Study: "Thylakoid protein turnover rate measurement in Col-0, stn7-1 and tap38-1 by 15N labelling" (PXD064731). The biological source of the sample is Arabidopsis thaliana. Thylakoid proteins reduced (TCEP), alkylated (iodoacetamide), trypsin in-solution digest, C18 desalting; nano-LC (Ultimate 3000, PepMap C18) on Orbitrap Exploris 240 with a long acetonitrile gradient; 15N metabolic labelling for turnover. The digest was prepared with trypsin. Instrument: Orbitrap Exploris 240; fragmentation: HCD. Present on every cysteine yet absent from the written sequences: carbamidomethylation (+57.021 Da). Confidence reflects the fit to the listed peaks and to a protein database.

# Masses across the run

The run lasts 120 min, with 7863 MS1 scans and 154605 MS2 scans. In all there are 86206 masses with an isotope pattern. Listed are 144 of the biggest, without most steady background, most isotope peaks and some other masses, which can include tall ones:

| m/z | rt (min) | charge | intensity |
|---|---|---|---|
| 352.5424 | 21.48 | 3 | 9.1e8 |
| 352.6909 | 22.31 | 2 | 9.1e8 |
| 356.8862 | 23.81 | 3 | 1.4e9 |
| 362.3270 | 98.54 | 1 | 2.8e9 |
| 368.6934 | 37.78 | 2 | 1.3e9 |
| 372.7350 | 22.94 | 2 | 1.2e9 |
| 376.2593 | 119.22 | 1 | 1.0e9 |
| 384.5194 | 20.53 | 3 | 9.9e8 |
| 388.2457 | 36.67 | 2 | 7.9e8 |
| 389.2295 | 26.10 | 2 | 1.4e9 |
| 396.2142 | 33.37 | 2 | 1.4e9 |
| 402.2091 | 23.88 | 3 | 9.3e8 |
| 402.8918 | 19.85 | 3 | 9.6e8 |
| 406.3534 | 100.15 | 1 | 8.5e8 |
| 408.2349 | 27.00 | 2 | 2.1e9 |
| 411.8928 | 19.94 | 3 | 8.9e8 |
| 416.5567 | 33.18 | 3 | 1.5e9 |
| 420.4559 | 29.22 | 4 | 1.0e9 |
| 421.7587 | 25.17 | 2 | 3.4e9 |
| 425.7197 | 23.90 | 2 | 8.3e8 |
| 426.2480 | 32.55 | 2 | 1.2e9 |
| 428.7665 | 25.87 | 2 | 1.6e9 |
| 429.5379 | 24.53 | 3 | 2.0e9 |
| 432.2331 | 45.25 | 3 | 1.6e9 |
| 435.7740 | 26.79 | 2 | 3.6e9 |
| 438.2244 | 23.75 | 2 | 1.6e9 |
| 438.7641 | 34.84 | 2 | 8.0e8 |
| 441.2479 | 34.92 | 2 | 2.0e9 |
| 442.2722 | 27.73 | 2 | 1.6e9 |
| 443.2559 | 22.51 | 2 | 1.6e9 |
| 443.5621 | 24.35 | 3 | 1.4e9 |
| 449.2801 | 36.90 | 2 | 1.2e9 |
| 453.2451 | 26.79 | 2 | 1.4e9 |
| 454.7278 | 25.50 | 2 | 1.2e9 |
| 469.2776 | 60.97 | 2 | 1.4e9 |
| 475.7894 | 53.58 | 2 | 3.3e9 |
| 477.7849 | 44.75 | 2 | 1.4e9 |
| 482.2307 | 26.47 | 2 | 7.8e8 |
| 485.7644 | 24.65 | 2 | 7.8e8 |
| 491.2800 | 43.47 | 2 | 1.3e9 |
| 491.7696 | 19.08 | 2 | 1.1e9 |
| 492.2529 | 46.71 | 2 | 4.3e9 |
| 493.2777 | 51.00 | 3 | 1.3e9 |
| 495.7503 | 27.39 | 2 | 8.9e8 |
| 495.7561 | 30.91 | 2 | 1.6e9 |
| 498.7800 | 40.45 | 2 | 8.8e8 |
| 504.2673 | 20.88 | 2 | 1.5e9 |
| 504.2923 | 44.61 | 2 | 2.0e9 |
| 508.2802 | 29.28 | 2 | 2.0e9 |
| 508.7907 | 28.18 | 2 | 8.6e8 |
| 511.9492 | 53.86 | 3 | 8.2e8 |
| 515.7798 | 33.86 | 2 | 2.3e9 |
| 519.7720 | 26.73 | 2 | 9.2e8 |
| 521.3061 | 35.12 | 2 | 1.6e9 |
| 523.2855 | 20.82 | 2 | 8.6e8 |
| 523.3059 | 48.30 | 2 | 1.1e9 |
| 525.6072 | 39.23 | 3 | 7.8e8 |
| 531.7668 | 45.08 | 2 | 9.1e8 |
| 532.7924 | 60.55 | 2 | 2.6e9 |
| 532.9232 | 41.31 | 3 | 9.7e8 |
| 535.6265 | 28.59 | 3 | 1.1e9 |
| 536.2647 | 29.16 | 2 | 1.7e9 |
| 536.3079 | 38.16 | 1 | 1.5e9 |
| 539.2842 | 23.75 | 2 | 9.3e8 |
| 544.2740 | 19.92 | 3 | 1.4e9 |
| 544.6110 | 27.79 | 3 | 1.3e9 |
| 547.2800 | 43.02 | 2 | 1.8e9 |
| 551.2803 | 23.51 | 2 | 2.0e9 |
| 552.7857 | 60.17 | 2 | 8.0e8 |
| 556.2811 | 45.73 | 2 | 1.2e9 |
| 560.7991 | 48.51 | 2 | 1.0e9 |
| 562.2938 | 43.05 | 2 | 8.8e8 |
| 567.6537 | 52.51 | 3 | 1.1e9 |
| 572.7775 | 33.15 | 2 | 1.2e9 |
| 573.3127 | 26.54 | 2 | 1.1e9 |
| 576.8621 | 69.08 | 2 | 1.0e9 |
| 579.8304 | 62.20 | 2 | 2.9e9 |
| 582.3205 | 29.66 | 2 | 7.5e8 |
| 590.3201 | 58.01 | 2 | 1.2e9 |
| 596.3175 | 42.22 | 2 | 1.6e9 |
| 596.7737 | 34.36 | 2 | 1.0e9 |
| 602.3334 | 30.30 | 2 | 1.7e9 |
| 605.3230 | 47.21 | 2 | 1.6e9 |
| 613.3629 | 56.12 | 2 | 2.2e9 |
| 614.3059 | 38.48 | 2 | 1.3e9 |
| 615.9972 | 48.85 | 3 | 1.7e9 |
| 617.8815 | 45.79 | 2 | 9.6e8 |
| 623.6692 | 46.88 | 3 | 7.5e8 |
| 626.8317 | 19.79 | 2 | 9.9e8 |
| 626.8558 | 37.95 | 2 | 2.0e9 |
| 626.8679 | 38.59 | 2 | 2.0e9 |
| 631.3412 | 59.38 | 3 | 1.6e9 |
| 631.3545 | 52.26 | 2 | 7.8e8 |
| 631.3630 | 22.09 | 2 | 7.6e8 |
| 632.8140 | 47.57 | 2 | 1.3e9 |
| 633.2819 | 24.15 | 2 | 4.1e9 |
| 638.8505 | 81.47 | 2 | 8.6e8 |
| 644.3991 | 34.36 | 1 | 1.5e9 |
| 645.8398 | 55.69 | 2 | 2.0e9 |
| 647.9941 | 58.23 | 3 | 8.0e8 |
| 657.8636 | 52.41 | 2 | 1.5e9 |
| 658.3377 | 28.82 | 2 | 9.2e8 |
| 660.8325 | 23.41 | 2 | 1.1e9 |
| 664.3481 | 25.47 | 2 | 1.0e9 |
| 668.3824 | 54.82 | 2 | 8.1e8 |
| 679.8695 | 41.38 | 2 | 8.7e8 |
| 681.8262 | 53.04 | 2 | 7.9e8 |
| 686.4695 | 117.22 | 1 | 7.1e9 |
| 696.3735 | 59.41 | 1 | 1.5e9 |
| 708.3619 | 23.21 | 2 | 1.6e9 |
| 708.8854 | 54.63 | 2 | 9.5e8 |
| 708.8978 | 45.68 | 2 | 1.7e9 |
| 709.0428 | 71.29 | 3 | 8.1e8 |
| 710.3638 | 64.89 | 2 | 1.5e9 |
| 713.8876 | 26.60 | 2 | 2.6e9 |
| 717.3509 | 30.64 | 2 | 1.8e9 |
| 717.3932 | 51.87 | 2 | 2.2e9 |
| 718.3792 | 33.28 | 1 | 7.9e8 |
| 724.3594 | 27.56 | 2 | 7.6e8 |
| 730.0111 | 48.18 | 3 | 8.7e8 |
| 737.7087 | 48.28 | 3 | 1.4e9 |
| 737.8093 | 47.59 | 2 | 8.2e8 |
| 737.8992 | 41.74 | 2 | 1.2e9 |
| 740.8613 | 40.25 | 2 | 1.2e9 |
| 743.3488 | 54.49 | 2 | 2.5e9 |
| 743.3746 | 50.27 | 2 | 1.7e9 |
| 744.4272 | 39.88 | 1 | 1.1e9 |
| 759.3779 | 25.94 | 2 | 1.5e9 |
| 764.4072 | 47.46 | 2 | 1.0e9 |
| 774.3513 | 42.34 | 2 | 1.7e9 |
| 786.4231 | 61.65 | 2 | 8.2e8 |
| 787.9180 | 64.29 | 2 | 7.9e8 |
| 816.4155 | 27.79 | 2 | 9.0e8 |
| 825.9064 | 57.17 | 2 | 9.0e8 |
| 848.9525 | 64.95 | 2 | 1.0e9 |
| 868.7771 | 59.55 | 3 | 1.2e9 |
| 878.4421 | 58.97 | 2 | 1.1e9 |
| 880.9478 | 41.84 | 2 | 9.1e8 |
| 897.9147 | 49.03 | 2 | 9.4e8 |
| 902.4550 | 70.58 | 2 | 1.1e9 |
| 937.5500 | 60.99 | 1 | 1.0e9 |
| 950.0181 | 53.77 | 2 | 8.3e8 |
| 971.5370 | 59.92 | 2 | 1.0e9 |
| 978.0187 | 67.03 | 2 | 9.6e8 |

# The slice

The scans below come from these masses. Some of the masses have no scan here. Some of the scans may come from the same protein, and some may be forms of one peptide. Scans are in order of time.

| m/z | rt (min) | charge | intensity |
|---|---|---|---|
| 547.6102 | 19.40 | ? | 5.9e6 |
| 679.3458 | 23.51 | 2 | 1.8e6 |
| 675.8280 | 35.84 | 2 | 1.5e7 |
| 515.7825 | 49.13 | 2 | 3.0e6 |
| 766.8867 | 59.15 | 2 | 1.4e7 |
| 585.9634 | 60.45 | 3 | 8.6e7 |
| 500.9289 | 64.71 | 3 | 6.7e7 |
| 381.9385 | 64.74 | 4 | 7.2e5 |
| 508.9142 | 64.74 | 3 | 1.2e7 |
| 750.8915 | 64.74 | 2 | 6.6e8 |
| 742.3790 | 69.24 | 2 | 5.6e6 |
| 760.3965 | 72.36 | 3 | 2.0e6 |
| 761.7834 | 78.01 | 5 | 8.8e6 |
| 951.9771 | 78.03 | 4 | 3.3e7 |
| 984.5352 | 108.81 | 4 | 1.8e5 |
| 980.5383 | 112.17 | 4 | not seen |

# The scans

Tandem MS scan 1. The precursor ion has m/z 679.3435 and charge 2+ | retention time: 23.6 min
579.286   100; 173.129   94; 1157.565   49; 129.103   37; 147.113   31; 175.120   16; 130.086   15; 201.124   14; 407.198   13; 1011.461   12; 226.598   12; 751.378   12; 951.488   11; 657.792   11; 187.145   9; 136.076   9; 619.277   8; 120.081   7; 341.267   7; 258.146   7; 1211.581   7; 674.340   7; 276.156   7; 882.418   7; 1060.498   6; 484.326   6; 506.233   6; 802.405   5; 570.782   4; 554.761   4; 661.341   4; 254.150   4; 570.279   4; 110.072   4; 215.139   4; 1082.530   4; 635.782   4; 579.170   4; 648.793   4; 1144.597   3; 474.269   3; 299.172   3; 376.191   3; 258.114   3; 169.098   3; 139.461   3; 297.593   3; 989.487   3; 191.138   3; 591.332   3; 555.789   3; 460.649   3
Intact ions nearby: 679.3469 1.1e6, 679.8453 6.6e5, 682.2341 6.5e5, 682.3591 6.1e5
Fragment matches: 147.11: y1; 276.16: y2; 407.20: y3; 619.28: y5; 989.49: y8; 1060.50: y9; 1157.57: y10; 579.29: y10^2; 201.12: b2; 951.49: b9; 1082.53: b10; 1211.58: b11; 129.10: y1-18; 130.09: y1-17; 258.15: y2-18; 570.28: y10-18^2; 570.78: y10-17^2; 173.13: a2; 169.10: internal PA
Hits:
1. SIPADRVPDMEK | 99%
From: Cytochrome b6-f complex iron-sulfur subunit, chloroplastic (petC, Q9ZR03)

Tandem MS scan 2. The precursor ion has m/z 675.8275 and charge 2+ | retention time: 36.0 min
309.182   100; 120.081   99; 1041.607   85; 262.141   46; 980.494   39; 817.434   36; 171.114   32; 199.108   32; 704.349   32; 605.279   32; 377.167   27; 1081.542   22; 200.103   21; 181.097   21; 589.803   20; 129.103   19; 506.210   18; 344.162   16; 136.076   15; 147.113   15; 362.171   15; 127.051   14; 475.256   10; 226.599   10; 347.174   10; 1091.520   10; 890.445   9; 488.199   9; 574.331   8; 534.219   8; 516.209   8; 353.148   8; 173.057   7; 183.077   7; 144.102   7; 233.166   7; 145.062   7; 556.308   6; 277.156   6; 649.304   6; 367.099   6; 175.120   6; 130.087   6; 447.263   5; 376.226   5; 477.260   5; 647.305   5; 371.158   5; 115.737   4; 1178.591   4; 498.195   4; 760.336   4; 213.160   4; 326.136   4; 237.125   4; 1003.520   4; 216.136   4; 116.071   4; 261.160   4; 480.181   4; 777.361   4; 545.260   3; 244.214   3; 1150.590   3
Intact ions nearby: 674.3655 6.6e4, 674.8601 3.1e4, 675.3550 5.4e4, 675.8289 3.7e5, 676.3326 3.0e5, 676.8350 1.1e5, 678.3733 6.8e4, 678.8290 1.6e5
Fragment matches: 147.11: y1; 262.14: y2; 377.17: y3; 506.21: y4; 605.28: y5; 704.35: y6; 817.43: y7; 980.49: y8; 1081.54: y9; 1178.59: y10; 589.80: y10^2; 173.06: b2; 371.16: b4; 534.22: b5; 647.31: b6; 129.10: y1-18; 130.09: y1-17; 488.20: y4-18; 344.16: y6-17^2; 353.15: b4-18; 516.21: b5-18; 145.06: a2; 362.17: internal PTY; 376.23: internal YLV; 475.26: internal PTYL; 136.08: imm Y
Hits:
1. GDPTYLVVEN(deam)DK | 99%
From: Cytochrome b6-f complex iron-sulfur subunit, chloroplastic (petC, Q9ZR03)

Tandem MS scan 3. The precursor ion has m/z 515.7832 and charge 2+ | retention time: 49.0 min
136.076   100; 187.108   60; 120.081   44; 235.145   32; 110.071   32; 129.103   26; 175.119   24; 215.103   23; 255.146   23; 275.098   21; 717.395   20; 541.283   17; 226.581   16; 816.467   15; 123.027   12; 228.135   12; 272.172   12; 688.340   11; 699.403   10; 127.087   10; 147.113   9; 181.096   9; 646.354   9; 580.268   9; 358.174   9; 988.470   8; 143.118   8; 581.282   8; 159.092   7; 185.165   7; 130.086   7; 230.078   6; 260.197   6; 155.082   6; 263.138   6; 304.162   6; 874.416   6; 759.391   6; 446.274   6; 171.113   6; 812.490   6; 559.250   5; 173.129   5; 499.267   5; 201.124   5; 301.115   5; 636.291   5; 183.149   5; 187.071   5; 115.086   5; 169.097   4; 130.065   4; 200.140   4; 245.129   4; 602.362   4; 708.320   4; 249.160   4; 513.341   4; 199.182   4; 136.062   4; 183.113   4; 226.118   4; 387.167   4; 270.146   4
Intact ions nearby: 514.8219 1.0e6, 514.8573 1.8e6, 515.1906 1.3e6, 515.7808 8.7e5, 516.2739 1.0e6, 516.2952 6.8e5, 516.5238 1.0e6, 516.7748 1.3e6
Fragment matches: 147.11: y1; 260.20: y2; 446.27: y3; 646.35: y5; 717.40: y6; 816.47: y7; 215.10: b2; 129.10: y1-18; 130.09: y1-17; 187.11: a2; 387.17: internal AEW; 159.09: imm W
Hits:
1. DVVAAEWLK | 99%
From: Cytochrome b6-f complex iron-sulfur subunit, chloroplastic (petC, Q9ZR03)

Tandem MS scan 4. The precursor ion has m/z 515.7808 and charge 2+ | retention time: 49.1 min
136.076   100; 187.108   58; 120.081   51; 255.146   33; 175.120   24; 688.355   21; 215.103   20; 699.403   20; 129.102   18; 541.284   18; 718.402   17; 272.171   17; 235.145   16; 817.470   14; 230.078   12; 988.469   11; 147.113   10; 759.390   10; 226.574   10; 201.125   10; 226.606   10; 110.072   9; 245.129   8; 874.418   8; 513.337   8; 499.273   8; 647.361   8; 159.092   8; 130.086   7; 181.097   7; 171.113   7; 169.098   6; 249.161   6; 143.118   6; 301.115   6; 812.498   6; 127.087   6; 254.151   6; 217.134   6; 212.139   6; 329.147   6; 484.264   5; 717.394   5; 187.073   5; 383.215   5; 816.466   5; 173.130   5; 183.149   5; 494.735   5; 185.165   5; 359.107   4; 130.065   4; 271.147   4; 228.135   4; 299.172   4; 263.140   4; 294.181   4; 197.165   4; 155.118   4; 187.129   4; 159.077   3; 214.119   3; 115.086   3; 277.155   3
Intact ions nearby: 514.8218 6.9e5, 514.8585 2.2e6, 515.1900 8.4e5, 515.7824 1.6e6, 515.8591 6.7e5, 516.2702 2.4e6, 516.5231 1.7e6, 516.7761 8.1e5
Fragment matches: 147.11: y1; 717.39: y6; 816.47: y7; 215.10: b2; 129.10: y1-18; 130.09: y1-17; 187.11: a2; 159.09: imm W
Hits:
1. DVVAAEWLK | 50%
2. another sequence or form | 50%
From: Cytochrome b6-f complex iron-sulfur subunit, chloroplastic (petC, Q9ZR03), if the peptide is right

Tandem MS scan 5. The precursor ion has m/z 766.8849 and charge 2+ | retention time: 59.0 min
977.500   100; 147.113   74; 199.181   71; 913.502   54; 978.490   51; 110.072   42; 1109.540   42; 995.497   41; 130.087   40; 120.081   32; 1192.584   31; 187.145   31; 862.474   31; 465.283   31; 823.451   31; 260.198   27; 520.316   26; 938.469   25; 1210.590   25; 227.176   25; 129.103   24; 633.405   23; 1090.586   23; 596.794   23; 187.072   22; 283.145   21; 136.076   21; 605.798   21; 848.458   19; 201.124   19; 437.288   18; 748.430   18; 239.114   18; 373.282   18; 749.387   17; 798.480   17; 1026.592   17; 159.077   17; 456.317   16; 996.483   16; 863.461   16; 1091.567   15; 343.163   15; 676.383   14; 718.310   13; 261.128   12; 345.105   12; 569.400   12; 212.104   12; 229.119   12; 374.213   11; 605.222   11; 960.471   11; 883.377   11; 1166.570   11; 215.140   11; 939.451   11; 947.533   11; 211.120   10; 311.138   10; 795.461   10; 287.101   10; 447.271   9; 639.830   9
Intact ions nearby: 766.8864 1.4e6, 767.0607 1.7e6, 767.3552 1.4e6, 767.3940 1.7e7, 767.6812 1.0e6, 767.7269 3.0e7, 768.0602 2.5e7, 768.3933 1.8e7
Fragment matches: 147.11: y1; 260.20: y2; 749.39: y6; 848.46: y7; 947.53: y8; 187.07: b2; 129.10: y1-18; 130.09: y1-17; 159.08: a2
Hits:
1. DALGNDVVAAEW(diox)LK | 35%
2. another sequence or form | 65%
From: Cytochrome b6-f complex iron-sulfur subunit, chloroplastic (petC, Q9ZR03), if the peptide is right

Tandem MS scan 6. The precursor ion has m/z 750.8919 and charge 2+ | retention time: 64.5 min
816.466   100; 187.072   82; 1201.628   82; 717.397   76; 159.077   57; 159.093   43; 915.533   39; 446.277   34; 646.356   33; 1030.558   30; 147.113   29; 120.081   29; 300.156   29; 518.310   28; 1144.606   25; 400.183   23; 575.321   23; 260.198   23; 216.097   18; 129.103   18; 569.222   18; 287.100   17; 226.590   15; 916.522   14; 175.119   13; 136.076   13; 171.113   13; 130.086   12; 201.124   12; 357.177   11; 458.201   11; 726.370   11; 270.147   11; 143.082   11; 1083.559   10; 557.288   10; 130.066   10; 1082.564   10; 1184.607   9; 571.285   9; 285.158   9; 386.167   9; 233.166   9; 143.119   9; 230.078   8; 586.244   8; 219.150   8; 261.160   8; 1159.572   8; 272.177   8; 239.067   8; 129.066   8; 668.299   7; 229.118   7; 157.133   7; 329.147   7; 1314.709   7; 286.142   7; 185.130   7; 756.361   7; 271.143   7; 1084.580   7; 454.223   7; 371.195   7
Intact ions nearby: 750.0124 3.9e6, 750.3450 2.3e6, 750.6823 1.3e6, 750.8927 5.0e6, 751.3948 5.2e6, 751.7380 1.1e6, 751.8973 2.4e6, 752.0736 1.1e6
Relative to scan 3, this peptide measures about 470.22 Da heavier. The peaks in common include that scan's y1, y2, y3, y5, y6 and y7.
Fragment matches: 147.11: y1; 260.20: y2; 446.28: y3; 575.32: y4; 646.36: y5; 717.40: y6; 816.47: y7; 915.53: y8; 1030.56: y9; 1144.61: y10; 1201.63: y11; 1314.71: y12; 187.07: b2; 300.16: b3; 357.18: b4; 586.24: b6; 129.10: y1-18; 130.09: y1-17; 1184.61: y11-17; 569.22: b6-17; 159.08: a2; 143.08: internal AA; 143.12: internal LG-28; 157.13: internal AL-28; 171.11: internal LG; 185.13: internal AL; 230.08: internal ND; 285.16: internal LGN; 287.10: internal GND; 329.15: internal NDV; 371.20: internal VAAE; 386.17: internal GNDV; 400.18: internal LGND; 159.09: imm W
Hits:
1. DALGNDVVAAEWLK | 99%
From: Cytochrome b6-f complex iron-sulfur subunit, chloroplastic (petC, Q9ZR03)

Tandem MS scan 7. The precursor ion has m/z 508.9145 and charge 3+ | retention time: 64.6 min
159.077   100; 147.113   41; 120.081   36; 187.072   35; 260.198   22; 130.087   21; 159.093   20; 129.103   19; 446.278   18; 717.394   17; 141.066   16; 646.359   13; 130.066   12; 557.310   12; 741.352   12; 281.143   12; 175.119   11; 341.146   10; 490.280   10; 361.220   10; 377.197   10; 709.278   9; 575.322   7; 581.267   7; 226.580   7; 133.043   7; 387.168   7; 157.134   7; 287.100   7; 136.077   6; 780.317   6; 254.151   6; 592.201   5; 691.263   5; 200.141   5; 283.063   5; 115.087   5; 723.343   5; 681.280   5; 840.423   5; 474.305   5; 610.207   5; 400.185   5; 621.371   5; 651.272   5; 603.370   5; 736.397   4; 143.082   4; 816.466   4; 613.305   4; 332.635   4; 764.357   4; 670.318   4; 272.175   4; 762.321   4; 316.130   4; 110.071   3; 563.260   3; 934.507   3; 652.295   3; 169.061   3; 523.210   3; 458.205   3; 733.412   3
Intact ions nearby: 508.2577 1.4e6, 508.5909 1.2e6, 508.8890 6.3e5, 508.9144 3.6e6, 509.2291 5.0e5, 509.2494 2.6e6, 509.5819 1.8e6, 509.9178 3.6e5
Compared with scan 6, the neutral mass is about 23.95 Da heavier. Recurring here: scan 6's b2, y1, y2, y3, y4, y5, y6 and y7. Shifted by that mass: scan 6's b6 to 610.21.
Fragment matches: 147.11: y1; 260.20: y2; 446.28: y3; 575.32: y4; 646.36: y5; 717.39: y6; 816.47: y7; 187.07: b2; 610.21: b6; 709.28: b7; 129.10: y1-18; 130.09: y1-17; 557.31: y4-18; 169.06: b2-18; 592.20: b6-18; 691.26: b7-18; 159.08: a2; 681.28: a7; 115.09: internal AA-28; 143.08: internal AA; 316.13: internal EW; 387.17: internal AEW; 458.21: internal AAEW; 159.09: imm W
Hits:
1. DALGNDVVAAEWLK plus an aluminium ion in place of three protons (+23.958 Da), site not determined | 90%
From: Cytochrome b6-f complex iron-sulfur subunit, chloroplastic (petC, Q9ZR03)

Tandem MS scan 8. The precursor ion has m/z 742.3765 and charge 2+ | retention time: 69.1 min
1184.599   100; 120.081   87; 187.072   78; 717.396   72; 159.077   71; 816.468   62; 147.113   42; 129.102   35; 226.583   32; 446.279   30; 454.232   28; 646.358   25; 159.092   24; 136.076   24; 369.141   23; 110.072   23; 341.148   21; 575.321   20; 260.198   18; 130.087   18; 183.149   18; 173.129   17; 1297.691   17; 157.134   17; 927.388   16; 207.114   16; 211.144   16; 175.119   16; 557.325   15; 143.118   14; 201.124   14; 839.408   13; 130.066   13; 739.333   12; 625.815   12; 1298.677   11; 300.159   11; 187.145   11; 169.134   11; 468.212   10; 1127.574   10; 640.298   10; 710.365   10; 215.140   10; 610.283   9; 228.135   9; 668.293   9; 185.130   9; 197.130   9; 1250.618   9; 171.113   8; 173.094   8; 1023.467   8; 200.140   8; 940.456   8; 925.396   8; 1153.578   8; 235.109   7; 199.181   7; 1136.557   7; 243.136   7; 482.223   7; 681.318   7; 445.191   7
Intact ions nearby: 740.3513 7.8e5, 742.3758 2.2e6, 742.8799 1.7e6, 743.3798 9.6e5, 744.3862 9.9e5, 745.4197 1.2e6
Relative to scan 6, this peptide measures about 17.03 Da lighter. Recurring here: that scan's b3, y1, y2, y3, y4, y5, y6 and y7. Shifted by that mass: that scan's y10 to 1127.57, y11 to 1184.60, y12 to 1297.69.
Fragment matches: 147.11: y1; 260.20: y2; 446.28: y3; 575.32: y4; 646.36: y5; 717.40: y6; 816.47: y7; 1127.57: y10; 1184.60: y11; 1297.69: y12; 187.07: b2; 300.16: b3; 668.29: b7; 129.10: y1-18; 130.09: y1-17; 159.08: a2; 640.30: a7; 143.12: internal LG-28; 157.13: internal AL-28; 171.11: internal LG; 185.13: internal AL; 369.14: internal GN(-nh3)DV; 159.09: imm W
Hits:
1. DALGN(-nh3)DVVAAEWLK | 70%
2. another sequence or form | 30%
From: Cytochrome b6-f complex iron-sulfur subunit, chloroplastic (petC, Q9ZR03), if the peptide is right

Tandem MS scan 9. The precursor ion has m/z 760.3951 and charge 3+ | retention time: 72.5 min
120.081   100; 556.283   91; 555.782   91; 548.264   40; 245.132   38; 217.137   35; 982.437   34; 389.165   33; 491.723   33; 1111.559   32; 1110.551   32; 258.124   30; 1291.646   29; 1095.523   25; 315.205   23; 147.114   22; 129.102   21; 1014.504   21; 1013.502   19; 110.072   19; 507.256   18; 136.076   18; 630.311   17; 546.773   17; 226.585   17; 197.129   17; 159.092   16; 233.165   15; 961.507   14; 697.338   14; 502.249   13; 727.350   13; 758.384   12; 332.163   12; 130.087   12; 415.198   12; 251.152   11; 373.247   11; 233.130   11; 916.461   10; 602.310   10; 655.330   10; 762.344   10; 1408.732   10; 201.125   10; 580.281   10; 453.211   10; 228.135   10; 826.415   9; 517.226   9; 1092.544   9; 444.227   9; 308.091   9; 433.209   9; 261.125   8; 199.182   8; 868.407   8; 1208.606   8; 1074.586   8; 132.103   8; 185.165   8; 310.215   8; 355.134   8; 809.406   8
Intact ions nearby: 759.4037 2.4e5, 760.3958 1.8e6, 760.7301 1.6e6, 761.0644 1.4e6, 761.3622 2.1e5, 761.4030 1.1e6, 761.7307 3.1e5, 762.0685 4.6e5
Fragment matches: 147.11: y1; 315.21: y3; 758.38: y10; 916.46: y12; 1013.50: y13; 507.26: y13^2; 1110.55: y14; 555.78: y14^2; 245.13: b2; 129.10: y1-18; 130.09: y1-17; 201.13: y2-17; 228.14: y5-18^2; 1092.54: y14-18; 546.77: y14-18^2; 217.14: a2; 310.22: internal LVP; 332.16: internal PYA; 433.21: internal PYAT; 580.28: internal PYATF; 727.35: internal PYATFF; 120.08: imm F; 136.08: imm Y; 556.28: y14^2 13C; 1014.50: y13 13C; 1111.56: y14 13C
Hits:
1. MLVPYATFFVPPGTGGGGGGTPAK | 90%
From: Cytochrome b6-f complex iron-sulfur subunit, chloroplastic (petC, Q9ZR03)

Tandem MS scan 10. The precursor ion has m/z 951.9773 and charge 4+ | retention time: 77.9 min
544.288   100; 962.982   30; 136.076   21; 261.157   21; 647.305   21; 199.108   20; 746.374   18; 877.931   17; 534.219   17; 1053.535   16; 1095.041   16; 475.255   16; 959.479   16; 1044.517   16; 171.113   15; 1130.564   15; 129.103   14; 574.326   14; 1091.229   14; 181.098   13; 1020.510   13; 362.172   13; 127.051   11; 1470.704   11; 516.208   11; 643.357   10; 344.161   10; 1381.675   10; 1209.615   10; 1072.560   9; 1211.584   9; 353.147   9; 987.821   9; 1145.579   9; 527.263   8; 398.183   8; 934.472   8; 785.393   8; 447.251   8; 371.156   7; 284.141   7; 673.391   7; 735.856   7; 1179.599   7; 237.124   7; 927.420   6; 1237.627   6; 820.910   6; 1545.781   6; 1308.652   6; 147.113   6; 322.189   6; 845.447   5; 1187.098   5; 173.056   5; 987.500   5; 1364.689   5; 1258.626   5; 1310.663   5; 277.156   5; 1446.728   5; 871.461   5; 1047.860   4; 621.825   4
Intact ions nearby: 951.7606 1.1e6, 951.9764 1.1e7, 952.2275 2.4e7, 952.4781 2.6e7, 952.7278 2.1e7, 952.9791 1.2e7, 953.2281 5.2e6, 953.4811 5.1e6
Relative to scan 2, the neutral mass is about 2454.24 Da heavier. Shared peaks include scan 2's b2, b4, b5, b6 and y1.
Fragment matches: 147.11: y1; 261.16: y2; 544.29: y4; 643.36: y5; 959.48: y8; 1072.56: y9; 1209.62: y10; 1310.66: y11; 1470.70: y12; 735.86: y12^2; 785.39: y13^2; 820.91: y14^2; 877.93: y15^2; 934.47: y16^2; 962.98: y17^2; 1044.52: y18^2; 1095.04: y19^2; 1130.56: y20^2; 1187.10: y21^2; 1237.63: y22^2; 987.50: y26^3; 1020.51: y27^3; 1053.54: y28^3; 1091.23: y29^3; 1145.58: y30^3; 173.06: b2; 371.16: b4; 534.22: b5; 647.31: b6; 746.37: b7; 845.45: b8; 1545.78: b14; 129.10: y1-18; 527.26: y4-17; 353.15: b4-18; 516.21: b5-18; 171.11: internal GI; 181.10: internal PT-18; 199.11: internal PT; 277.16: internal YL; 284.14: internal PW; 344.16: internal PTY-18; 362.17: internal PTY; 398.18: internal PWN; 475.26: internal PTYL; 574.33: internal PTYLV; 673.39: internal PTYLVV; 136.08: imm Y
Hits:
1. GDPTYLVVENDKTLATYGINAVCTHLGCVVPWNK | 99%
From: Cytochrome b6-f complex iron-sulfur subunit, chloroplastic (petC, Q9ZR03)

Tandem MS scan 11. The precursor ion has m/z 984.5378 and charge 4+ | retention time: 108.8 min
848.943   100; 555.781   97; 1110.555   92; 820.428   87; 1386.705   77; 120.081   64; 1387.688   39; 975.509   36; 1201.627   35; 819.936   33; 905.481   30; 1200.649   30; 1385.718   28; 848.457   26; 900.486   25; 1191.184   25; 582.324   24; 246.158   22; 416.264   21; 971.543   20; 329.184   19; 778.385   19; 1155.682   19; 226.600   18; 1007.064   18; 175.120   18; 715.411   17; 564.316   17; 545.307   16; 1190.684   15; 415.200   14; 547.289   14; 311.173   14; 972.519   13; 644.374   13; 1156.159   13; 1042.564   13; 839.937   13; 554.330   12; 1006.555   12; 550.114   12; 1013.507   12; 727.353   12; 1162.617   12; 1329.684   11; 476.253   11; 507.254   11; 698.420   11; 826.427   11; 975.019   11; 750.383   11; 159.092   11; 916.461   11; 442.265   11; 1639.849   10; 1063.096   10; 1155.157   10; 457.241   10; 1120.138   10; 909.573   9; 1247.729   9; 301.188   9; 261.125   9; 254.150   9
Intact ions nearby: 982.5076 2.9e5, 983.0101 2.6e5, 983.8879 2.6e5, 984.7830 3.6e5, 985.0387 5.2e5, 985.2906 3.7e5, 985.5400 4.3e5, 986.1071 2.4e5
Relative to scan 9, the neutral mass is about 1655.96 Da heavier. Recurring here: scan 9's y12, y13, y13^2, y14 and y14^2.
Fragment matches: 916.46: y12; 1013.51: y13; 507.25: y13^2; 1110.56: y14; 555.78: y14^2; 329.18: b3; 442.27: b4; 909.57: b9; 311.17: b3-18; 301.19: a3; 120.08: imm F
Hits:
1. TLNLLLLGALSLPTGYM(ox)LVPYATFFVPPGTGGGGGGTPAK | 60%
2. another sequence or form | 40%
From: Cytochrome b6-f complex iron-sulfur subunit, chloroplastic (petC, Q9ZR03), if the peptide is right

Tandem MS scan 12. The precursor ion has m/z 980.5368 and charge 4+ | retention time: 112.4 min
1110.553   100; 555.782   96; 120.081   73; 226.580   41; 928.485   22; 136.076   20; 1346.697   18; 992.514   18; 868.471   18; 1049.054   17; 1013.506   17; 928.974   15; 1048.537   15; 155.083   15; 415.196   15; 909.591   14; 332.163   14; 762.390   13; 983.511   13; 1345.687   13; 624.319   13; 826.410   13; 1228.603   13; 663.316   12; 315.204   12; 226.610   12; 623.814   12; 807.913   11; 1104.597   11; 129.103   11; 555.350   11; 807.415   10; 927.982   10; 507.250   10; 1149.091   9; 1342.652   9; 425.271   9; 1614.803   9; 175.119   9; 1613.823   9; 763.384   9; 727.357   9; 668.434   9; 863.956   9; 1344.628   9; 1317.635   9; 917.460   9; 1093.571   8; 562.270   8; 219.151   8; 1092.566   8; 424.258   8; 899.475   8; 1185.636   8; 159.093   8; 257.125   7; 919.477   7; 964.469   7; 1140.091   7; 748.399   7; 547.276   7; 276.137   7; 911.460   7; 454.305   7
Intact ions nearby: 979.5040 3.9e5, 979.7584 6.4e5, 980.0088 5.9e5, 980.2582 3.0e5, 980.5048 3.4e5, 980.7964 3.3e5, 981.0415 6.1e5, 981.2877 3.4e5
Compared with scan 9, the neutral mass is about 1639.95 Da heavier. Shared peaks include that scan's y3, y13, y13^2, y14 and y14^2.
Fragment matches: 315.20: y3; 1013.51: y13; 507.25: y13^2; 1110.55: y14; 555.78: y14^2; 1140.09: y24^2; 555.35: b5; 668.43: b6; 909.59: b9; 129.10: y1-18; 547.28: y14-17^2; 911.46: y20-17^2; 424.26: b4-18; 155.08: internal PG; 332.16: internal PYA; 454.31: internal LNLL; 663.32: internal PTGYML; 120.08: imm F; 136.08: imm Y
Hits:
1. TLNLLLLGALSLPTGYMLVPYATFFVPPGTGGGGGGTPAK | 60%
2. another sequence or form | 40%
From: Cytochrome b6-f complex iron-sulfur subunit, chloroplastic (petC, Q9ZR03), if the peptide is right

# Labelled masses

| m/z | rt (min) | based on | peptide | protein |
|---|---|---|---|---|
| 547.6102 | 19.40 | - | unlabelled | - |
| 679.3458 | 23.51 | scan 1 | SIPADRVPDMEK | petC |
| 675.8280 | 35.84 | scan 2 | GDPTYLVVEN(deam)DK | petC |
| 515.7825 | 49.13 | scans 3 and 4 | DVVAAEWLK | petC |
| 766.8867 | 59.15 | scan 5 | DALGNDVVAAEW(diox)LK (only a guess) | petC, if the peptide is right |
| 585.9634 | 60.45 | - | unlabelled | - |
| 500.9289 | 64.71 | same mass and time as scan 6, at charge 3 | DALGNDVVAAEWLK | petC |
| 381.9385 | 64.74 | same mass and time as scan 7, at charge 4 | DALGNDVVAAEWLK + an aluminium ion in place of three protons (+23.958 Da) (site open) | petC |
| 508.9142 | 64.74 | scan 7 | DALGNDVVAAEWLK, carrying an aluminium ion in place of three protons (+23.958 Da) at an undetermined site | petC |
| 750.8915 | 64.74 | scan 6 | DALGNDVVAAEWLK | petC |
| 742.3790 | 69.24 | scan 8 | DALGN(-nh3)DVVAAEWLK (uncertain) | petC, if the peptide is right |
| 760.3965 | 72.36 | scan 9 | MLVPYATFFVPPGTGGGGGGTPAK | petC |
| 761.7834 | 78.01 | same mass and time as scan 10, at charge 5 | GDPTYLVVENDKTLATYGINAVCTHLGCVVPWNK | petC |
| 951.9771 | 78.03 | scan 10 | GDPTYLVVENDKTLATYGINAVCTHLGCVVPWNK | petC |
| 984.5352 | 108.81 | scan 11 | TLNLLLLGALSLPTGYM(ox)LVPYATFFVPPGTGGGGGGTPAK (uncertain) | petC, if the peptide is right |
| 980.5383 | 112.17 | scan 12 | TLNLLLLGALSLPTGYMLVPYATFFVPPGTGGGGGGTPAK (uncertain) | petC, if the peptide is right |

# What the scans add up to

- Scans 1, 2, 3, 6, 7, 9 and 10: 6 peptides of Cytochrome b6-f complex iron-sulfur subunit, chloroplastic (petC, Q9ZR03). These scans cover residues 53-64, 83-120 and 135-168 of its 229 residues. Scans 4, 5, 8, 11 and 12 may belong here too.